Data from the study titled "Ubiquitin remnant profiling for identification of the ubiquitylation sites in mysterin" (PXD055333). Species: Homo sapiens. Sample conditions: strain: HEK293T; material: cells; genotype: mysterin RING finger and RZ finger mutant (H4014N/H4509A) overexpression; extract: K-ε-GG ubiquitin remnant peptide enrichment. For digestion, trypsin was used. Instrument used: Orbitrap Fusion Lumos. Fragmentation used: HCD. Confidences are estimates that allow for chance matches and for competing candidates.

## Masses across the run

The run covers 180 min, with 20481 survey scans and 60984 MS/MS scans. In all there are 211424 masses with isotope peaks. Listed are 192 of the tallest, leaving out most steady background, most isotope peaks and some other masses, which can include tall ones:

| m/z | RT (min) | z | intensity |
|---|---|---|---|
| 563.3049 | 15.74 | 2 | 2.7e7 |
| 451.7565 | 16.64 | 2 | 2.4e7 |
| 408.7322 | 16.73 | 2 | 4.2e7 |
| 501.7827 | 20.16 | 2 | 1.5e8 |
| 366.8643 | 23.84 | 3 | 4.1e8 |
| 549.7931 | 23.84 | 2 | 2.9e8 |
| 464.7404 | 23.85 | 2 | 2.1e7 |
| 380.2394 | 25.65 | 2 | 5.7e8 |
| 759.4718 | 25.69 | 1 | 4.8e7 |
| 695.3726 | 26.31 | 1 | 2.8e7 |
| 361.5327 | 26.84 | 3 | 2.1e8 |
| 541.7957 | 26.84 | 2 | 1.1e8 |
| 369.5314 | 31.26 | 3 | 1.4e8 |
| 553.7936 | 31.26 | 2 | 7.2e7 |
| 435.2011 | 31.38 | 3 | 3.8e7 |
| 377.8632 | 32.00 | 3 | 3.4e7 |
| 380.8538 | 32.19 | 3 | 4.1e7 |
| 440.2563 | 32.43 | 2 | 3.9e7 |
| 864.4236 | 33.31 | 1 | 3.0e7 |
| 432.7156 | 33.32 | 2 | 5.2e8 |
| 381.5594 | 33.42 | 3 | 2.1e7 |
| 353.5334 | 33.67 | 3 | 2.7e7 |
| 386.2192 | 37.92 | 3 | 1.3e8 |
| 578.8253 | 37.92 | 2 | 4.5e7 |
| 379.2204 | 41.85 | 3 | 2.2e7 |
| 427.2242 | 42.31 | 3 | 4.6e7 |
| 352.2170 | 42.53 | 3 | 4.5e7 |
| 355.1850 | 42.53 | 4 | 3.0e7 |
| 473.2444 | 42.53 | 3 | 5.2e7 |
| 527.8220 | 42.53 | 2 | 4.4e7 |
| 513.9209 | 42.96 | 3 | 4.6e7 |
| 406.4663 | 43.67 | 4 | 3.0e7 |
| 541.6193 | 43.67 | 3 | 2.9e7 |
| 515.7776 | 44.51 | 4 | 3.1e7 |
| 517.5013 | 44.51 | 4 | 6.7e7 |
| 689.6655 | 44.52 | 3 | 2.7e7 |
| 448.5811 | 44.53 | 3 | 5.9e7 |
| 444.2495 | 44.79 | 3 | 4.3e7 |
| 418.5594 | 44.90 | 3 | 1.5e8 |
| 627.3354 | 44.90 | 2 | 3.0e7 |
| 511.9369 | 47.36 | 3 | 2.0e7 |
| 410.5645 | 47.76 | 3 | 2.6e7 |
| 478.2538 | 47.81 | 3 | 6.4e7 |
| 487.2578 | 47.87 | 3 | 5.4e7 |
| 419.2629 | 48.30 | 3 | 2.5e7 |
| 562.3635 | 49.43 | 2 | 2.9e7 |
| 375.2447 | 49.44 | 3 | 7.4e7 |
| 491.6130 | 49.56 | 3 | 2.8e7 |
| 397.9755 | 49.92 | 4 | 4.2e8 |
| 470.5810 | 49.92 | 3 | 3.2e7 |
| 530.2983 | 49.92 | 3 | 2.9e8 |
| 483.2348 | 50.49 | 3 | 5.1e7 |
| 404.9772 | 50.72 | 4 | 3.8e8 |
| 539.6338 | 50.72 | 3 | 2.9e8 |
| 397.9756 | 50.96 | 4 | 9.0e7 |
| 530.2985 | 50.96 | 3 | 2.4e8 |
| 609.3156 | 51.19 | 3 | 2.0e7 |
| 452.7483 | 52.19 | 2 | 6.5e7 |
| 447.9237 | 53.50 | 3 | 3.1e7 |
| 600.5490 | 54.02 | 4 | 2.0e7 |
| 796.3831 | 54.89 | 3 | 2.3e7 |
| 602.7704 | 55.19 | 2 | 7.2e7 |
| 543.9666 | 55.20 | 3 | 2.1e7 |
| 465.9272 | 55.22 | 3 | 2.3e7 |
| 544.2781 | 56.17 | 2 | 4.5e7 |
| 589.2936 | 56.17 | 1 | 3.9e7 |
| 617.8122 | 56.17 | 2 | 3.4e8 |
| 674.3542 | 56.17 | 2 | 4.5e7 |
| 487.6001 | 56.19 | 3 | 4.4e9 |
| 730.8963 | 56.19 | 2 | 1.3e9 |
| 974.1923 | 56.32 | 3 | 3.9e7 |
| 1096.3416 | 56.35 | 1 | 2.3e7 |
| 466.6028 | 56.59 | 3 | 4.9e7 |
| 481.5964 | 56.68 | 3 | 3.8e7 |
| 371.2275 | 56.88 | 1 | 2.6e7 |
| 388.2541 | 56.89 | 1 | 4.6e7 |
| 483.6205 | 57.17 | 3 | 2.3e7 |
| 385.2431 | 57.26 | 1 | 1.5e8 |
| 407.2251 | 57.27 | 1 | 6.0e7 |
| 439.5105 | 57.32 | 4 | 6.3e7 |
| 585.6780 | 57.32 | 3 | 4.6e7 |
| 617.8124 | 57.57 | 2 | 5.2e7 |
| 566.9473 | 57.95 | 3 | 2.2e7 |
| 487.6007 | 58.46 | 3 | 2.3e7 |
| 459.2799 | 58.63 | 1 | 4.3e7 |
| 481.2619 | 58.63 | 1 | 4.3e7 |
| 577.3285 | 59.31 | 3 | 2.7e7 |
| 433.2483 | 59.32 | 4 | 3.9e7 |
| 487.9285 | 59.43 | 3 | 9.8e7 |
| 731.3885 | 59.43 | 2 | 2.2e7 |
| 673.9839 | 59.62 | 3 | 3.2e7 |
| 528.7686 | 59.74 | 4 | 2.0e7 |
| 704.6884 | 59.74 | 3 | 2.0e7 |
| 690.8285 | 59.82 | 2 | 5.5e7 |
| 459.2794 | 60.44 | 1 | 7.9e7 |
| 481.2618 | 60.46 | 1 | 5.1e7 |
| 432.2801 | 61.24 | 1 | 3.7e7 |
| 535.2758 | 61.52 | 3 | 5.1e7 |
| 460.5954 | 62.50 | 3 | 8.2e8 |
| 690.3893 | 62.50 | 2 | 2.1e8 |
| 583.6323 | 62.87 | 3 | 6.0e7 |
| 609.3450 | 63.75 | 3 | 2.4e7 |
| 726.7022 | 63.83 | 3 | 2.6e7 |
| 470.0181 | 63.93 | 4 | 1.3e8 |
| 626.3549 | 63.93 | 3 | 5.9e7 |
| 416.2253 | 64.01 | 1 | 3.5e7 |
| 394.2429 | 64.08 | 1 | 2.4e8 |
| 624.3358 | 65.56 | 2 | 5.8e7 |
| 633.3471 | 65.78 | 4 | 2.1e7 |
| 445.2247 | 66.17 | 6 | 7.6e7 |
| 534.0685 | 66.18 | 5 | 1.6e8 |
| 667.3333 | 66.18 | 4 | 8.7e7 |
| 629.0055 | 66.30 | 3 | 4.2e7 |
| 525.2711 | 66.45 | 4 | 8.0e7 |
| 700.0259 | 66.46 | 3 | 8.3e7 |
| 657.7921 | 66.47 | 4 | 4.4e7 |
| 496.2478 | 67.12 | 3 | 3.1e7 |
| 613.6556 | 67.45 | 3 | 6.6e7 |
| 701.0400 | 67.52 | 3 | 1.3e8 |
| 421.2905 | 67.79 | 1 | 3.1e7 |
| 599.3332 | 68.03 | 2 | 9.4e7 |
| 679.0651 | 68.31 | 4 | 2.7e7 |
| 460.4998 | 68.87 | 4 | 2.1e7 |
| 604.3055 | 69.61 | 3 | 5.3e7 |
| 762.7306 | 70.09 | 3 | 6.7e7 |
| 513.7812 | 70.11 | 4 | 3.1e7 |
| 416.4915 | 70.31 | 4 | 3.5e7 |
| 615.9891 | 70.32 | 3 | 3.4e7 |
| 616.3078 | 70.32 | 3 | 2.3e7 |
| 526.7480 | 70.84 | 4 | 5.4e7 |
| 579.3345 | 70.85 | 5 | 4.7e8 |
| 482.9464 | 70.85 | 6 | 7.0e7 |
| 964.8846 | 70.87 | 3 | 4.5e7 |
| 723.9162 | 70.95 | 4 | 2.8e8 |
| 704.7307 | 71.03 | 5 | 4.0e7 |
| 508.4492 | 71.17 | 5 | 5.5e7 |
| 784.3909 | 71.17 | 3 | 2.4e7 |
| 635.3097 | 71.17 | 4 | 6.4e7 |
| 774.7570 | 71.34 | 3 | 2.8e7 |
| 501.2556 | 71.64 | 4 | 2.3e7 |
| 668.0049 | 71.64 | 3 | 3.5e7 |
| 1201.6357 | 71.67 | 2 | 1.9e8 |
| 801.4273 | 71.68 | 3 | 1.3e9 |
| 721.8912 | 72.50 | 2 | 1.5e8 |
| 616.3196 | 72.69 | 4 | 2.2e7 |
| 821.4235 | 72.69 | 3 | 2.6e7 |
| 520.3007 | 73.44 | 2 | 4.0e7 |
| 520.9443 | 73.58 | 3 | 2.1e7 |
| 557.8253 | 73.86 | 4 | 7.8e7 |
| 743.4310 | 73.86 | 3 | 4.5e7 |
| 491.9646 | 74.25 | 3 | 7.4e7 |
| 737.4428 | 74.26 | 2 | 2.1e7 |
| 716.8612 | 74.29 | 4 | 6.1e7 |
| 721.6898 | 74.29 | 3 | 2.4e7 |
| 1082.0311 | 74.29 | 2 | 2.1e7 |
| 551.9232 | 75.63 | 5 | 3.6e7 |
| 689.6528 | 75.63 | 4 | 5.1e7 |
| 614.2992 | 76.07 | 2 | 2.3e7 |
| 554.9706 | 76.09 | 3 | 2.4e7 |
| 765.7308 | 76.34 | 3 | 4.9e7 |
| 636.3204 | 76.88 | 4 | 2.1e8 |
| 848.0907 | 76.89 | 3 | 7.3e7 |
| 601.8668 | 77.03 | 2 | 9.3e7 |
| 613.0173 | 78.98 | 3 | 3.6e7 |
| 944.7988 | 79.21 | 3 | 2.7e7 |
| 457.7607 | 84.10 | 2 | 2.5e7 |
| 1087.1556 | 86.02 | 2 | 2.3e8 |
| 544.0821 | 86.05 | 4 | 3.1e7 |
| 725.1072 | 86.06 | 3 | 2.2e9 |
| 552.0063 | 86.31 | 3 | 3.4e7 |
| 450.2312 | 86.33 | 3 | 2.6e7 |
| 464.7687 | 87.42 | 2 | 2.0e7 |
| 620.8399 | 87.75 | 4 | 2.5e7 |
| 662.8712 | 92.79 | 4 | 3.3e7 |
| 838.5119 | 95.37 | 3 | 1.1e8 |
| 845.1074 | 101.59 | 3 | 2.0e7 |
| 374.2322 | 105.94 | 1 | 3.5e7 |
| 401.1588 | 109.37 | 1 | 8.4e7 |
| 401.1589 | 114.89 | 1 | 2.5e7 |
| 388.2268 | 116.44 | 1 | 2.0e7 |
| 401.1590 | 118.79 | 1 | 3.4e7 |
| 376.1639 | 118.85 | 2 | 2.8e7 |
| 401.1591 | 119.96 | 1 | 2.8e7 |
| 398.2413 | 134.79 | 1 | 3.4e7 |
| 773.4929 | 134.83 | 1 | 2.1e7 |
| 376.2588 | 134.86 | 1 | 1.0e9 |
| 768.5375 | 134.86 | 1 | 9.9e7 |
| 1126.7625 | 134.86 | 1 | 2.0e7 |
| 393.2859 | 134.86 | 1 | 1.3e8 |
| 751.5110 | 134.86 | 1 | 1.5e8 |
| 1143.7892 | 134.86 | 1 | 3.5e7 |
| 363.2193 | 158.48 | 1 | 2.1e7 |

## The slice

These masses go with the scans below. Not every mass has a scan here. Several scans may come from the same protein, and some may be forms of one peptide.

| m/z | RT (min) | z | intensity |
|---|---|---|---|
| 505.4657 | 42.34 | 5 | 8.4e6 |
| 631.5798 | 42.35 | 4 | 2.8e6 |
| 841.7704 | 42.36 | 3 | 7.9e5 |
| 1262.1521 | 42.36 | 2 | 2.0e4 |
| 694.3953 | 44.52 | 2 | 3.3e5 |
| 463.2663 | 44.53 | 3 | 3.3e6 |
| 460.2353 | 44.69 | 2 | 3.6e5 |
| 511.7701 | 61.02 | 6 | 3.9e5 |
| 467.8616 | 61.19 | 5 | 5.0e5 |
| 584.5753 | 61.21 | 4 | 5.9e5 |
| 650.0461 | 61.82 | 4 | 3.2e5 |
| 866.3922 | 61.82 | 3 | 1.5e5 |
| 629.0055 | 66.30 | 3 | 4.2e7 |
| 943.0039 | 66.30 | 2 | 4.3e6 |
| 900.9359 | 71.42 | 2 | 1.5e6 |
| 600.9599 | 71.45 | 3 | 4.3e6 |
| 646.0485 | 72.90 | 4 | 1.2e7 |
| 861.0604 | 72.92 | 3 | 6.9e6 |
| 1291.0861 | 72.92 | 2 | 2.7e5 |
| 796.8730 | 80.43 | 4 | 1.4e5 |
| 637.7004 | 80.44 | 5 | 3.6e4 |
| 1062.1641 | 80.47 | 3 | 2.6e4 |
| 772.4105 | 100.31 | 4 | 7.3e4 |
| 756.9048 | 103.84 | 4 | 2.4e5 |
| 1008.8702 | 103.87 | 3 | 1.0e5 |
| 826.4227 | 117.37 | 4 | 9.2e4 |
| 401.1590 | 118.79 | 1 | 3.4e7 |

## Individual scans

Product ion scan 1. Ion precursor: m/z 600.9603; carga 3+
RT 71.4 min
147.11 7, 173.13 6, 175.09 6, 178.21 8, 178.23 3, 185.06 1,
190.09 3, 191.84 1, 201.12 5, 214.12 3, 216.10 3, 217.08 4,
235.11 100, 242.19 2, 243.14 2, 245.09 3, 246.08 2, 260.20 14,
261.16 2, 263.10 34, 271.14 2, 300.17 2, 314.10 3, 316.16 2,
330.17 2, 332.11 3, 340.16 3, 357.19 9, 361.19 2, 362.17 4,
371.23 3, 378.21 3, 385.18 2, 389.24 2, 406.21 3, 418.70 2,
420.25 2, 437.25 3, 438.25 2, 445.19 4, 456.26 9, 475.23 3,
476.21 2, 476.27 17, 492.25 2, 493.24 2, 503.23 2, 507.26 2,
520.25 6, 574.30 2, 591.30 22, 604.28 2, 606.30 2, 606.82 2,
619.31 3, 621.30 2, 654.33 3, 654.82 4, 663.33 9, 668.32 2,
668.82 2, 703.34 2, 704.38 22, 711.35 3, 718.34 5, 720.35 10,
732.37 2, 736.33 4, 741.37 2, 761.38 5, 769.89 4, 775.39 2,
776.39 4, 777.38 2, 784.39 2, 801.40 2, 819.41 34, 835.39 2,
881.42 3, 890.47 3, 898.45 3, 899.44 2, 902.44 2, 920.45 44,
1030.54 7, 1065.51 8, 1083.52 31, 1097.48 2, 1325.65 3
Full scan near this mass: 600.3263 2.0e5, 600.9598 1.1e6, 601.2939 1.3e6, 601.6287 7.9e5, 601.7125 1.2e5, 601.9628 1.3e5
Sequences that fit: {"DFVNK[GG]YTDLDSELK": "confident"}
Protein: E3 ubiquitin-protein ligase RNF213 (RNF213, Q63HN8)
Peaks accounted for: 147.11: y1, 214.12: int. VN, 217.08: int. TD, 235.11: a2, 242.19: y2-H2O, 245.09: b2-H2O, 260.20: y2, 263.10: b2, 314.10: int. DSE-H2O, 332.11: int. DSE, 357.19: int. NK[GG], 361.19: int. FVN, 362.17: b3, 371.23: y3-H2O, 378.21: int. K[GG]Y-CO, 389.24: y3, 406.21: int. K[GG]Y, 445.19: int. TDLD, 456.26: int. VNK[GG], 476.21: b4, 476.27: y4, 507.26: int. K[GG]YT, 520.25: int. NK[GG]Y, 591.30: y5, 621.30: int. NK[GG]YT, 654.33: y10-H2O^2, 654.82: y10-NH3^2, 663.33: y10^2, 704.38: y6, 711.35: y11-H2O^2, 718.34: b5, 720.35: y11^2, 761.38: y12-NH3^2, 769.89: y12^2, 801.40: y7-H2O, 819.41: y7, 881.42: b6, 902.44: y8-H2O, 920.45: y8, 1065.51: y9-H2O, 1083.52: y9, 1097.48: b8, 1325.65: y10

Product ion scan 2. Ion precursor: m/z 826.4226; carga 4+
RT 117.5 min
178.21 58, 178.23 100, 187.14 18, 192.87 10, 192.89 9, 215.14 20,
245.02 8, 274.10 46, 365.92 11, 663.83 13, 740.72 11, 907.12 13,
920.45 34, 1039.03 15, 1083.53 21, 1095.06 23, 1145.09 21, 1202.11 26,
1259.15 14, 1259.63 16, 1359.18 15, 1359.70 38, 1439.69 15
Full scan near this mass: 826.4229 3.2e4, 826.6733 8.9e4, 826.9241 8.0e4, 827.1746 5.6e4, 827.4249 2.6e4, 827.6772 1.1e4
Sequences that fit: {"SGEVTLAEIDVIFKDFVNK[GG]YTDLDSELK": "possible", "SGEVTLAEIDVIFK[GG]DFVNKYTDLDSELK": "unlikely"}
Same sequence; the site is what is uncertain.
Protein: E3 ubiquitin-protein ligase RNF213 (RNF213, Q63HN8), if the peptide is right
Peaks accounted for, assuming the first: 274.10: b3, 740.72: b19^3, 920.45: y8, 1083.53: y9, 1095.06: y17^2, 1202.11: y19^2, 1439.69: y11

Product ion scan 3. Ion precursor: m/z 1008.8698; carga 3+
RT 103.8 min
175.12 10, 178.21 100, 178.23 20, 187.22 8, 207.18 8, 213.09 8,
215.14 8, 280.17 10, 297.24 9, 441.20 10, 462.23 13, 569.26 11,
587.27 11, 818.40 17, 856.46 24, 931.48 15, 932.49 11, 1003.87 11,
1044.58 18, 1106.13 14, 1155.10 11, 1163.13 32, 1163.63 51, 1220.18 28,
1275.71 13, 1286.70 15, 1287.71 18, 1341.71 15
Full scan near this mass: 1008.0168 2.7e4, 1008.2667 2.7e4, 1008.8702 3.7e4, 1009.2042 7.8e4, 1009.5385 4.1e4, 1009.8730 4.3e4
Sequences that fit: {"ETLDQINQELIQAK[GG]K[GG]LLQDISEAR": "unlikely"}
Protein: E3 ubiquitin-protein ligase RNF213 (RNF213, Q63HN8), if the peptide is right
Peaks accounted for: 175.12: y1, 213.09: b2-H2O, 441.20: b4-H2O, 462.23: y4, 569.26: b5-H2O, 587.27: b5, 818.40: y7, 931.48: y8, 1044.58: y9, 1106.13: y17^2, 1163.13: y18^2, 1163.63: y18^2 iso1, 1286.70: y10, 1287.71: y10 iso1

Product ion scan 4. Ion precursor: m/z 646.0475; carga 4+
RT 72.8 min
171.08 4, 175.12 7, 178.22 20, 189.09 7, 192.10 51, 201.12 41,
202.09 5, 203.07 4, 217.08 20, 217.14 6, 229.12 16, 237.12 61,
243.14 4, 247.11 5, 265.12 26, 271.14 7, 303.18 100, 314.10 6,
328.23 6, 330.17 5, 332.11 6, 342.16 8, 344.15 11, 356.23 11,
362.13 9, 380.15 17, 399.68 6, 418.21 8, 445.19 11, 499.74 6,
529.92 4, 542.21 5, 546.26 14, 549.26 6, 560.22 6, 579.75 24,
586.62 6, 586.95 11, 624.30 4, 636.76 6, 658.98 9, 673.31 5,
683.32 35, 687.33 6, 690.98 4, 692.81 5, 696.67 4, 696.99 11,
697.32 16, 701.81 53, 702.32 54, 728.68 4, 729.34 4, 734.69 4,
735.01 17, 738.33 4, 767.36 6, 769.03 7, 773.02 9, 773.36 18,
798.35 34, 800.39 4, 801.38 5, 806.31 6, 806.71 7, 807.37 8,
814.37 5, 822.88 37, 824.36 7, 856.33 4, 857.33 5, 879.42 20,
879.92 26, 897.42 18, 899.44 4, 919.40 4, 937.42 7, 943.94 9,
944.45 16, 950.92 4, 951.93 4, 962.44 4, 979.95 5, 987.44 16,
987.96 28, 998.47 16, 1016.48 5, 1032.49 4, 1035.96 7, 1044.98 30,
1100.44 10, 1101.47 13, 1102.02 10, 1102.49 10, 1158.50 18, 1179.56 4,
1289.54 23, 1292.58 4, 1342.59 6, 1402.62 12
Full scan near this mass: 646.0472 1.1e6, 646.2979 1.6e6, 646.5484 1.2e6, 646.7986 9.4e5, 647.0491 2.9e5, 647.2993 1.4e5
Sequences that fit: {"YTDLDSELK[GG]IMC[Carbamidomethyl]TVDHQDQR": "confident"}
Protein: E3 ubiquitin-protein ligase RNF213 (RNF213, Q63HN8)
Peaks accounted for: 175.12: y1, 189.09: int. TD-CO, 201.12: int. TV, 203.07: int. DS, 217.08: int. TD, 229.12: int. DL, 237.12: a2, 247.11: b2-H2O, 265.12: b2, 303.18: y2, 314.10: int. DSE-H2O, 328.23: int. LK[GG]-CO, 330.17: int. TDL, 332.11: int. DSE, 342.16: y5^2, 344.15: int. DLD, 356.23: int. LK[GG], 362.13: b3-H2O, 380.15: b3, 399.68: y6^2, 418.21: y3, 445.19: int. TDLD, 499.74: y8^2, 546.26: y4, 579.75: y9^2, 586.62: y13^3, 586.95: y13^3 iso1, 636.76: y10-NH3^2, 683.32: y5, 692.81: y11-H2O^2, 696.99: y16^3, 697.32: y16^3 iso1, 701.81: y11^2, 702.32: y11^2 iso1, 773.02: y18^3, 773.36: y18^3 iso1, 798.35: y6, 806.31: b7-H2O, 806.71: y19^3, 814.37: y12-NH3^2, 822.88: y12^2, 879.42: y13^2, 879.92: y13^2 iso1, 897.42: y7, 919.40: b8-H2O, 937.42: b8, 943.94: y14^2, 944.45: y14^2 iso1, 998.47: y8, 1035.96: y16-H2O^2, 1044.98: y16^2, 1158.50: y9, 1179.56: b9, 1289.54: y10, 1402.62: y11

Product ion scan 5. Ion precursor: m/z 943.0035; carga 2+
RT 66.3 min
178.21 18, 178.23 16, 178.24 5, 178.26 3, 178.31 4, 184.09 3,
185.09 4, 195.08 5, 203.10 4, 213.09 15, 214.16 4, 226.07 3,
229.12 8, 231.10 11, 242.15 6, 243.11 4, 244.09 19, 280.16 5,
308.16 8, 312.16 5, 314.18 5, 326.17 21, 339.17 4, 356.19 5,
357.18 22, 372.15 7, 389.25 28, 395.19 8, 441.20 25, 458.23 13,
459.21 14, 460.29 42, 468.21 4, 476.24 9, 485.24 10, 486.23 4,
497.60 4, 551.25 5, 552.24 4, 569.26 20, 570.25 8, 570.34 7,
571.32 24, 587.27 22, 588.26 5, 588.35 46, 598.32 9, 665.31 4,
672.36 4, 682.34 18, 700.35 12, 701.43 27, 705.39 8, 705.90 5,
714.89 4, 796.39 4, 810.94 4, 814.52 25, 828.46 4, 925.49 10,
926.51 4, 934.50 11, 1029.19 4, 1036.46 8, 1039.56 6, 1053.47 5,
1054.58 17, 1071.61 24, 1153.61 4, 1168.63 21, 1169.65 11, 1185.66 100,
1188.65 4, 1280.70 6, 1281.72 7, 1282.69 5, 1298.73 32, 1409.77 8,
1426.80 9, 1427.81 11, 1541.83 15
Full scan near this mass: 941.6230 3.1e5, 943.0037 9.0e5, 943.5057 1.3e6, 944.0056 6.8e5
Sequences that fit: {"ETLDQINQELIQAK[GG]K": "confident"}
Protein: E3 ubiquitin-protein ligase RNF213 (RNF213, Q63HN8)
Peaks accounted for: 203.10: a2, 213.09: b2-H2O, 214.16: int. QI-CO, 229.12: int. LD, 231.10: b2, 242.15: int. QI, 243.11: int. NQ, 244.09: int. DQ, 314.18: int. AK[GG], 326.17: b3-H2O, 356.19: int. QIN, 357.18: int. LDQ, 372.15: int. NQE, 389.25: y2, 441.20: b4-H2O, 458.23: int. TLDQ, 459.21: b4, 460.29: y3, 485.24: int. INQE, 569.26: b5-H2O, 570.34: y4-H2O, 571.32: y4-NH3, 587.27: b5, 588.35: y4, 672.36: a6, 682.34: b6-H2O, 700.35: b6, 701.43: y5, 705.39: y11-NH3^2, 796.39: b7-H2O, 814.52: y6, 934.50: precursor-NH3^2, 1054.58: y8-NH3, 1071.61: y8, 1168.63: y9-NH3, 1185.66: y9, 1281.72: y10-NH3, 1298.73: y10, 1409.77: y11-NH3, 1426.80: y11, 1427.81: y11 iso1, 1541.83: y12

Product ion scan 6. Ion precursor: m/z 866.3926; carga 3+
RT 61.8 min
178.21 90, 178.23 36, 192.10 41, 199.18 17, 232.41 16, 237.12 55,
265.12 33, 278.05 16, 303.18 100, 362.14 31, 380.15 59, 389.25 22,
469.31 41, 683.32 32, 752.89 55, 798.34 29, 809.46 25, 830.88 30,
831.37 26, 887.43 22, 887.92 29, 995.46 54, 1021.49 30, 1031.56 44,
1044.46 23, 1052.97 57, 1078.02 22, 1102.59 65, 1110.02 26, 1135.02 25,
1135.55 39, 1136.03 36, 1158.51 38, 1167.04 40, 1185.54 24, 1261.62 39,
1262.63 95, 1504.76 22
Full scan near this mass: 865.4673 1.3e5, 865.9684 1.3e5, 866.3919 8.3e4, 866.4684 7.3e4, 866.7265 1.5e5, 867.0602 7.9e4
Compared with scan 4, the neutral mass is about 16.00 Da heavier. Recurring here: scan 4's b2, b3, y2, y5, y6 and y9. Moved by the same mass, divided by the ion's charge: that scan's y12^2 to 830.88, y13^2 to 887.43, y16^2 to 1052.97.
Sequences that fit: {"YTDLDSELK[GG]IM[Oxidation]C[Carbamidomethyl]TVDHQDQR": "confident"}
Protein: E3 ubiquitin-protein ligase RNF213 (RNF213, Q63HN8)
Peaks accounted for: 237.12: a2, 265.12: b2, 303.18: y2, 362.14: b3-H2O, 380.15: b3, 469.31: int. LK[GG]I, 683.32: y5, 798.34: y6, 830.88: y12^2, 887.43: y13^2, 887.92: y13^2 iso1, 995.46: y15^2, 1044.46: y16-NH3^2, 1052.97: y16^2, 1158.51: y9, 1167.04: y18^2

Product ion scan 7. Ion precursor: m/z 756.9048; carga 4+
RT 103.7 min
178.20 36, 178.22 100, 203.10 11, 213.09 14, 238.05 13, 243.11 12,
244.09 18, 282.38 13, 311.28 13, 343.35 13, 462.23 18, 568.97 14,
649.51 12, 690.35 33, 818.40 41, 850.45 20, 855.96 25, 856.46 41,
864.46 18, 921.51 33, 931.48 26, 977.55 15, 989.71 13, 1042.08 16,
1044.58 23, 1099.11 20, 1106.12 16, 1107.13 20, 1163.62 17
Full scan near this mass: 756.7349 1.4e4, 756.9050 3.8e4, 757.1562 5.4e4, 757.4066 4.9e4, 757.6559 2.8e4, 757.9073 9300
Sequences that fit: not identified

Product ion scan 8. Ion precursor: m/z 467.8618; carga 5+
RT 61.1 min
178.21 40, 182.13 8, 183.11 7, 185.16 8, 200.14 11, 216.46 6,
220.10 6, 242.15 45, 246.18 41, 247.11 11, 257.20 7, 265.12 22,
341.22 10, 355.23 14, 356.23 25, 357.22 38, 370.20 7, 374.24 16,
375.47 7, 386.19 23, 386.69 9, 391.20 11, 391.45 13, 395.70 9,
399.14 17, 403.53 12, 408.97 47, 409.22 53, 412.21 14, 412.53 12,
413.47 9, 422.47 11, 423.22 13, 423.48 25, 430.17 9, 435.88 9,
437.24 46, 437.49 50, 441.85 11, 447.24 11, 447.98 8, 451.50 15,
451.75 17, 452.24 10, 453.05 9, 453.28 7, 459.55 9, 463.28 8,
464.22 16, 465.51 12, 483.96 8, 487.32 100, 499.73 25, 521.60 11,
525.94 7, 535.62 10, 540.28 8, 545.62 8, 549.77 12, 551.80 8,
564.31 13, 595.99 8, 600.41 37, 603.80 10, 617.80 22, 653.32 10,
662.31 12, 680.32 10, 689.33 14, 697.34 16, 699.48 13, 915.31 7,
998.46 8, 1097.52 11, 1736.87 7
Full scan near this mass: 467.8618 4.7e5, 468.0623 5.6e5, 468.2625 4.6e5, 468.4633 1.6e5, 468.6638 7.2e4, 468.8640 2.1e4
Sequences that fit: {"EYHHLHQAVHAAK[GG]VILQVK": "probable"}
Protein: E3 ubiquitin-protein ligase RNF213 (RNF213, Q63HN8)
Peaks accounted for: 246.18: y2, 265.12: a2, 341.22: int. LQV, 355.23: int. ILQ, 356.23: y3-H2O, 357.22: y3-NH3, 374.24: y3, 430.17: b3, 464.22: b7-H2O^2, 487.32: y4, 499.73: b8-H2O^2, 600.41: y5, 617.80: b10-H2O^2, 653.32: b11-H2O^2, 680.32: b5, 689.33: b12-NH3^2, 699.48: y6, 998.46: b8-H2O, 1097.52: b9-H2O

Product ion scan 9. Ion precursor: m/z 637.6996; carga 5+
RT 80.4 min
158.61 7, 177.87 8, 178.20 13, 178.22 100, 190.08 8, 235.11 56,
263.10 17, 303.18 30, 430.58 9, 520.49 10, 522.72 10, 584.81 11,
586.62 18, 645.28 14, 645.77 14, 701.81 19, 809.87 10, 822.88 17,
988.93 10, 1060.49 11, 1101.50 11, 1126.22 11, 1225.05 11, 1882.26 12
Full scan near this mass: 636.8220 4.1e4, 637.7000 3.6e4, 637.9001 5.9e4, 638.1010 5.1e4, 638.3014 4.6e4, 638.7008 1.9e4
Relative to scan 4, this peptide measures about 603.30 Da heavier. The peaks in common include that scan's y2, y11^2, y12^2 and y13^3.
Sequences that fit: {"DFVNKYTDLDSELK[GG]IMC[Carbamidomethyl]TVDHQDQR": "probable"}
Protein: E3 ubiquitin-protein ligase RNF213 (RNF213, Q63HN8)
Peaks accounted for: 235.11: a2, 263.10: b2, 303.18: y2, 586.62: y13^3, 645.28: y10^2, 701.81: y11^2, 822.88: y12^2, 1101.50: y17^2

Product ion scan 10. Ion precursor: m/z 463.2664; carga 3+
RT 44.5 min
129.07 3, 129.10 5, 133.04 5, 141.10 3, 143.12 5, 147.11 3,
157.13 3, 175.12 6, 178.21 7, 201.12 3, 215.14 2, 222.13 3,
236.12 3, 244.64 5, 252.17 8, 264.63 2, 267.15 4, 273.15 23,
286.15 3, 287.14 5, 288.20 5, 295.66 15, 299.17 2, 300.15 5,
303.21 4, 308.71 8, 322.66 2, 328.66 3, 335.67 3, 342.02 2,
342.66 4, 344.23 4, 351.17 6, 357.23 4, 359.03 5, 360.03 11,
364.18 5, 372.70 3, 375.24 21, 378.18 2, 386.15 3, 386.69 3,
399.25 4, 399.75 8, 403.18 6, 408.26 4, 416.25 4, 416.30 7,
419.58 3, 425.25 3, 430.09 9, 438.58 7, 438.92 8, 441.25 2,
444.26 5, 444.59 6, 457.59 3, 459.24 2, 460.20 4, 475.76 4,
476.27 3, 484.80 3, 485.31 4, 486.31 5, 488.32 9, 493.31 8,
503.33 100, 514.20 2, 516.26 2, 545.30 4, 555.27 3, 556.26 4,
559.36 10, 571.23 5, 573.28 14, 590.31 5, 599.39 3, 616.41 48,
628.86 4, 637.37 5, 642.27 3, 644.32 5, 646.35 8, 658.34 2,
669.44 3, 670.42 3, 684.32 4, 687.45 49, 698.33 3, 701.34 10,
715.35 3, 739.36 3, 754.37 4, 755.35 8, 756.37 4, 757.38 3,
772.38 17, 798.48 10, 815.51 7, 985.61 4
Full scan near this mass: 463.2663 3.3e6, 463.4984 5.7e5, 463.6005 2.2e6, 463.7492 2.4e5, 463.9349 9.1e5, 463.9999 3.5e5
Sequences that fit: {"C[Carbamidomethyl]K[GG]GLQALSLRK": "confident"}
Protein: E3 ubiquitin-protein ligase RNF213 (RNF213, Q63HN8)
Peaks accounted for: 129.10: y1-H2O, 133.04: a1, 147.11: y1, 201.12: int. LS, 252.17: y4^2, 287.14: b4^2, 299.17: int. GLQ, 303.21: y2, 308.71: y5^2, 342.66: b5-NH3^2, 344.23: y6^2, 351.17: b5^2, 357.23: int. SLR, 378.18: b6-NH3^2, 386.15: b2-NH3, 386.69: b6^2, 399.25: y7-H2O^2, 399.75: y7-NH3^2, 403.18: b2, 408.26: y7^2, 416.30: y3, 457.59: precursor-NH3^3, 460.20: b3, 484.80: y9-NH3^2, 486.31: y4-NH3, 493.31: y9^2, 503.33: y4, 555.27: b4-H2O, 556.26: b4-NH3, 573.28: b4, 599.39: y5-NH3, 616.41: y5, 669.44: y6-H2O, 670.42: y6-NH3, 684.32: b5-NH3, 687.45: y6, 701.34: b5, 754.37: b6-H2O, 755.35: b6-NH3, 772.38: b6, 798.48: y7-NH3, 815.51: y7, 985.61: y9

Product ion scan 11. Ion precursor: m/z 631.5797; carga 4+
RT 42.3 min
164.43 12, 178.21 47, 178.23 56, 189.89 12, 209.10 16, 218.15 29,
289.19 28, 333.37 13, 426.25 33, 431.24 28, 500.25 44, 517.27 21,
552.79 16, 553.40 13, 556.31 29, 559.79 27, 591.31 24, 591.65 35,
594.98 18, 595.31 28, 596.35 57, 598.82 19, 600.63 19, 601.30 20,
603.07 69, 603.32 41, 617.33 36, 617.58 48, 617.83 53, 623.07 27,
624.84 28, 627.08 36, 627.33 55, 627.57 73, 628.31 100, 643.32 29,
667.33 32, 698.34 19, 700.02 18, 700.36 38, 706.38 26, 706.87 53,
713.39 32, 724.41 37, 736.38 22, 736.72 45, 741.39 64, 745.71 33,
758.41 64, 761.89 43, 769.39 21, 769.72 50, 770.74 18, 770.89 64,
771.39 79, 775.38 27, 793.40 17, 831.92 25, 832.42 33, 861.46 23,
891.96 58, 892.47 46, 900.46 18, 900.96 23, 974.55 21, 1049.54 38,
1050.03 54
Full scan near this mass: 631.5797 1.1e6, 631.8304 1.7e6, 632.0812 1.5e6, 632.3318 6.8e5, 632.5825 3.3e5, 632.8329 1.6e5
Sequences that fit: {"DRVEQIK[GG]EYHHLHQAVHAAK": "confident"}
Protein: E3 ubiquitin-protein ligase RNF213 (RNF213, Q63HN8)
Peaks accounted for: 209.10: int. HA, 218.15: y2, 289.19: y3, 426.25: y4, 431.24: y8^2, 500.25: b4, 556.31: y10^2, 594.98: y14^3, 596.35: y6, 600.63: b13^3, 624.84: y11^2, 627.08: precursor-H2O^4, 627.33: precursor-NH3^4, 627.57: precursor-NH3^4 iso1, 628.31: b5, 643.32: b14^3, 698.34: b10-NH3^2, 700.02: b16^3, 700.36: b16^3 iso1, 706.38: y12^2, 713.39: a6, 724.41: y7, 741.39: b6, 745.71: b17^3, 761.89: y13-H2O^2, 769.39: b18^3, 769.72: b18^3 iso1, 770.89: y13^2, 771.39: y13^2 iso1, 775.38: b11^2, 831.92: b12^2, 832.42: b12^2 iso1, 861.46: y8, 891.96: y14^2, 900.46: b13^2, 900.96: b13^2 iso1, 974.55: y9, 1049.54: b16^2

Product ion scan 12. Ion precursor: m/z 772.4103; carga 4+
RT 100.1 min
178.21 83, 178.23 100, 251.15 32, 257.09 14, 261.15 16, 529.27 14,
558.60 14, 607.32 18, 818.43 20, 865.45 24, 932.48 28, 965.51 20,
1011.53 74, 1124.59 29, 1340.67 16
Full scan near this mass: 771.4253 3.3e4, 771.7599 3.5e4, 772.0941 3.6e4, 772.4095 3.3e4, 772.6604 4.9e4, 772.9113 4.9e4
Sequences that fit: {"LHQDLK[GG]SGEVTLAEIDVIFK[GG]DFVNK": "unlikely"}
Protein: E3 ubiquitin-protein ligase RNF213 (RNF213, Q63HN8), if the peptide is right
Peaks accounted for: 251.15: b2, 261.15: y2, 607.32: b5, 818.43: b14^2, 932.48: b16^2, 1011.53: y7, 1124.59: y8

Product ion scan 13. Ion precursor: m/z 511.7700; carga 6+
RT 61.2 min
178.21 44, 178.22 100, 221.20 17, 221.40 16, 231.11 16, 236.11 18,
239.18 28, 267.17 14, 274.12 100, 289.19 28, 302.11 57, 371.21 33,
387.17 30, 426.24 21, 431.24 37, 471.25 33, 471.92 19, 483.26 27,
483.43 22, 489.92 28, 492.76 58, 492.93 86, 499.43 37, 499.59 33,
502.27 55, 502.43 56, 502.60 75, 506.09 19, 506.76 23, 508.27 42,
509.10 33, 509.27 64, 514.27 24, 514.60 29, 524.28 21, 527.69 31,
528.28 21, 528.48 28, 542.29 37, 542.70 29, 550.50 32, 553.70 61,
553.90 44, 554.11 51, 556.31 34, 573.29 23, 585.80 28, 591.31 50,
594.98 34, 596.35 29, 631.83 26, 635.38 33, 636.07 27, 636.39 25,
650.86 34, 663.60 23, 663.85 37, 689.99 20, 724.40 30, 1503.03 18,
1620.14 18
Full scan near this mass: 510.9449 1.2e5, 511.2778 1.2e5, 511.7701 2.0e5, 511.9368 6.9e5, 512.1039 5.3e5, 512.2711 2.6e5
Relative to scan 11, this peptide measures about 542.29 Da heavier. Shared peaks include that scan's y3, y4, y6, y7, y8^2, y10^2 and y14^3.
Sequences that fit: {"DWIKDRVEQIK[GG]EYHHLHQAVHAAK": "likely", "DWIK[GG]DRVEQIKEYHHLHQAVHAAK": "unlikely"}
Same sequence; the site is what is uncertain.
Protein: E3 ubiquitin-protein ligase RNF213 (RNF213, Q63HN8)
Peaks accounted for, assuming the first: 274.12: a2, 289.19: y3, 302.11: b2, 371.21: y10^3, 426.24: y4, 431.24: y8^2, 471.25: y12^3, 509.27: b11^3, 514.27: y13^3, 514.60: y13^3 iso1, 556.31: y10^2, 585.80: b9^2, 594.98: y14^3, 596.35: y6, 724.40: y7

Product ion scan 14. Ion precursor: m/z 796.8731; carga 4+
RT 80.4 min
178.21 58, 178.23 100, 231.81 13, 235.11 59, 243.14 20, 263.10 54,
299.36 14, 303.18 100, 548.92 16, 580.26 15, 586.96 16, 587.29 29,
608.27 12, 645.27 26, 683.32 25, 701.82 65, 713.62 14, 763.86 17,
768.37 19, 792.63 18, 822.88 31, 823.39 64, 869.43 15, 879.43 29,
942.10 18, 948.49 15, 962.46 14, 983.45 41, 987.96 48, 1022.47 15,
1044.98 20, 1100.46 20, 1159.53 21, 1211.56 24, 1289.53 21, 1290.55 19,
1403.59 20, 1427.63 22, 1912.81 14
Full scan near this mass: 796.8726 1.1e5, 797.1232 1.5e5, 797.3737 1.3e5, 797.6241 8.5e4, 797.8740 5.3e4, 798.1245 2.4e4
The same neutral mass as scan 9, in a different charge state and at about the same time. Recurring here: that scan's b2, y2, y10^2, y11^2 and y12^2.
Sequences that fit: {"DFVNKYTDLDSELK[GG]IMC[Carbamidomethyl]TVDHQDQR": "probable"}
Protein: E3 ubiquitin-protein ligase RNF213 (RNF213, Q63HN8)
Peaks accounted for: 235.11: a2, 243.14: int. NK, 263.10: b2, 303.18: y2, 548.92: y12^3, 587.29: b5-NH3, 645.27: y10^2, 683.32: y5, 701.82: y11^2, 822.88: y12^2, 879.43: y13^2, 983.45: b8, 1044.98: y16^2, 1211.56: b10, 1289.53: y10, 1427.63: b12

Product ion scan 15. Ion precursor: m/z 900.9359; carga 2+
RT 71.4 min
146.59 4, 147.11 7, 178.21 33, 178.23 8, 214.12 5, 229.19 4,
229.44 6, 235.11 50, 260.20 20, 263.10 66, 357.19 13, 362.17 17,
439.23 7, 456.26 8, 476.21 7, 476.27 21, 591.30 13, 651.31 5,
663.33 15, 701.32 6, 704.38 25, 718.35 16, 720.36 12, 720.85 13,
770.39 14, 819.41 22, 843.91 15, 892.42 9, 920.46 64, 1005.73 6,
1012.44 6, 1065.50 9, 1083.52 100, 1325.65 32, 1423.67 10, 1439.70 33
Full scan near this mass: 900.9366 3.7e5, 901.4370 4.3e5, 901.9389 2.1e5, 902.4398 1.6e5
The same neutral mass as scan 1, at another charge and at about the same time. Shared peaks include scan 1's y5, y6, y7, y8, y9, y10, y10^2 and y11^2.
Sequences that fit: {"DFVNK[GG]YTDLDSELK": "confident"}
Protein: E3 ubiquitin-protein ligase RNF213 (RNF213, Q63HN8)
Peaks accounted for: 147.11: y1, 214.12: int. VN, 235.11: a2, 260.20: y2, 263.10: b2, 357.19: int. NK[GG], 362.17: b3, 456.26: int. VNK[GG], 476.21: b4, 476.27: y4, 591.30: y5, 663.33: y10^2, 701.32: b5-NH3, 704.38: y6, 718.35: b5, 720.36: y11^2, 819.41: y7, 892.42: precursor-NH3^2, 920.46: y8, 1065.50: y9-H2O, 1083.52: y9, 1325.65: y10, 1439.70: y11

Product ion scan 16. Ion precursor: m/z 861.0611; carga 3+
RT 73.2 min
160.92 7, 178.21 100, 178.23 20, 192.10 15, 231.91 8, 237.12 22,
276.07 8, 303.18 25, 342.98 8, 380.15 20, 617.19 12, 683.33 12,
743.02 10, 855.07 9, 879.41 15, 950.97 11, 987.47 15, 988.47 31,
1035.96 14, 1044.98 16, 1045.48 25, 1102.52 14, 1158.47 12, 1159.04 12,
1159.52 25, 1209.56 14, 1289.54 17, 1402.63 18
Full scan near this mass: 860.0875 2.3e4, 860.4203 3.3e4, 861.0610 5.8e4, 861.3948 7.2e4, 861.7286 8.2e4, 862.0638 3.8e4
The same neutral mass as scan 4, at another charge and at about the same time. Shared peaks include scan 4's b3, y2, y5, y9, y10, y11, y13^2 and y16^2.
Sequences that fit: {"YTDLDSELK[GG]IMC[Carbamidomethyl]TVDHQDQR": "confident"}
Protein: E3 ubiquitin-protein ligase RNF213 (RNF213, Q63HN8)
Peaks accounted for: 237.12: a2, 303.18: y2, 380.15: b3, 683.33: y5, 855.07: precursor-H2O^3, 879.41: y13^2, 987.47: y15^2, 1035.96: y16-H2O^2, 1044.98: y16^2, 1045.48: y16^2 iso1, 1158.47: y9, 1159.04: y18^2, 1209.56: y19^2, 1289.54: y10, 1402.63: y11

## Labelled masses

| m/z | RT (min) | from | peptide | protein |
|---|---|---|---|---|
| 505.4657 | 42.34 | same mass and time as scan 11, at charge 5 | DRVEQIK[GG]EYHHLHQAVHAAK | RNF213 |
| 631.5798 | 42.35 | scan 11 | DRVEQIK[GG]EYHHLHQAVHAAK | RNF213 |
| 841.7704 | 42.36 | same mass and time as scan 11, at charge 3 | DRVEQIK[GG]EYHHLHQAVHAAK | RNF213 |
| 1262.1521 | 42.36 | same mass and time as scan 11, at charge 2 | DRVEQIK[GG]EYHHLHQAVHAAK | RNF213 |
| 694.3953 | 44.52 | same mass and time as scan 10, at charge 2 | C[Carbamidomethyl]K[GG]GLQALSLRK | RNF213 |
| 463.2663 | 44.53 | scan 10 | C[Carbamidomethyl]K[GG]GLQALSLRK | RNF213 |
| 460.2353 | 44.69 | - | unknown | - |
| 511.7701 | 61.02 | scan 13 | DWIKDRVEQIK[GG]EYHHLHQAVHAAK (site uncertain) | RNF213 |
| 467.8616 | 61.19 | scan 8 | EYHHLHQAVHAAK[GG]VILQVK | RNF213 |
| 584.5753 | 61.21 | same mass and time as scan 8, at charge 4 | EYHHLHQAVHAAK[GG]VILQVK | RNF213 |
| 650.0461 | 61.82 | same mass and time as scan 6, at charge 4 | YTDLDSELK[GG]IM[Oxidation]C[Carbamidomethyl]TVDHQDQR | RNF213 |
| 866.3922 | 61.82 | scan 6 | YTDLDSELK[GG]IM[Oxidation]C[Carbamidomethyl]TVDHQDQR | RNF213 |
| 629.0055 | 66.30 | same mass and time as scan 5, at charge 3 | ETLDQINQELIQAK[GG]K | RNF213 |
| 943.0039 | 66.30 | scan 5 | ETLDQINQELIQAK[GG]K | RNF213 |
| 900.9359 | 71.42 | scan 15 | DFVNK[GG]YTDLDSELK | RNF213 |
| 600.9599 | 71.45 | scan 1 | DFVNK[GG]YTDLDSELK | RNF213 |
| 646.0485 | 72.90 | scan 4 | YTDLDSELK[GG]IMC[Carbamidomethyl]TVDHQDQR | RNF213 |
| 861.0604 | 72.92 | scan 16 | YTDLDSELK[GG]IMC[Carbamidomethyl]TVDHQDQR | RNF213 |
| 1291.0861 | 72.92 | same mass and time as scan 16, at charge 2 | YTDLDSELK[GG]IMC[Carbamidomethyl]TVDHQDQR | RNF213 |
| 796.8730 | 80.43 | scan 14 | DFVNKYTDLDSELK[GG]IMC[Carbamidomethyl]TVDHQDQR | RNF213 |
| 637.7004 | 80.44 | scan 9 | DFVNKYTDLDSELK[GG]IMC[Carbamidomethyl]TVDHQDQR | RNF213 |
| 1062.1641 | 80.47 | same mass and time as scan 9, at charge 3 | DFVNKYTDLDSELK[GG]IMC[Carbamidomethyl]TVDHQDQR | RNF213 |
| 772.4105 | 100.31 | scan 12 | LHQDLK[GG]SGEVTLAEIDVIFK[GG]DFVNK (only a guess) | RNF213, if the peptide is right |
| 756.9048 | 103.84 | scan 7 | unknown | - |
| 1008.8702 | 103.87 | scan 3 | ETLDQINQELIQAK[GG]K[GG]LLQDISEAR (only a guess) | RNF213, if the peptide is right |
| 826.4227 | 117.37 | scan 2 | SGEVTLAEIDVIFKDFVNK[GG]YTDLDSELK (uncertain) | RNF213, if the peptide is right |
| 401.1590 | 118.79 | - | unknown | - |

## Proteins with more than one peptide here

- Scans 1, 4, 5, 6, 8, 9, 10, 11, 13, 14, 15 and 16: 8 peptides of E3 ubiquitin-protein ligase RNF213 (RNF213, Q63HN8). These scans cover residues 1309-1363, 1391-1405 and 1415-1425 of its 5207 residues. Scans 2, 3 and 12 may belong here too.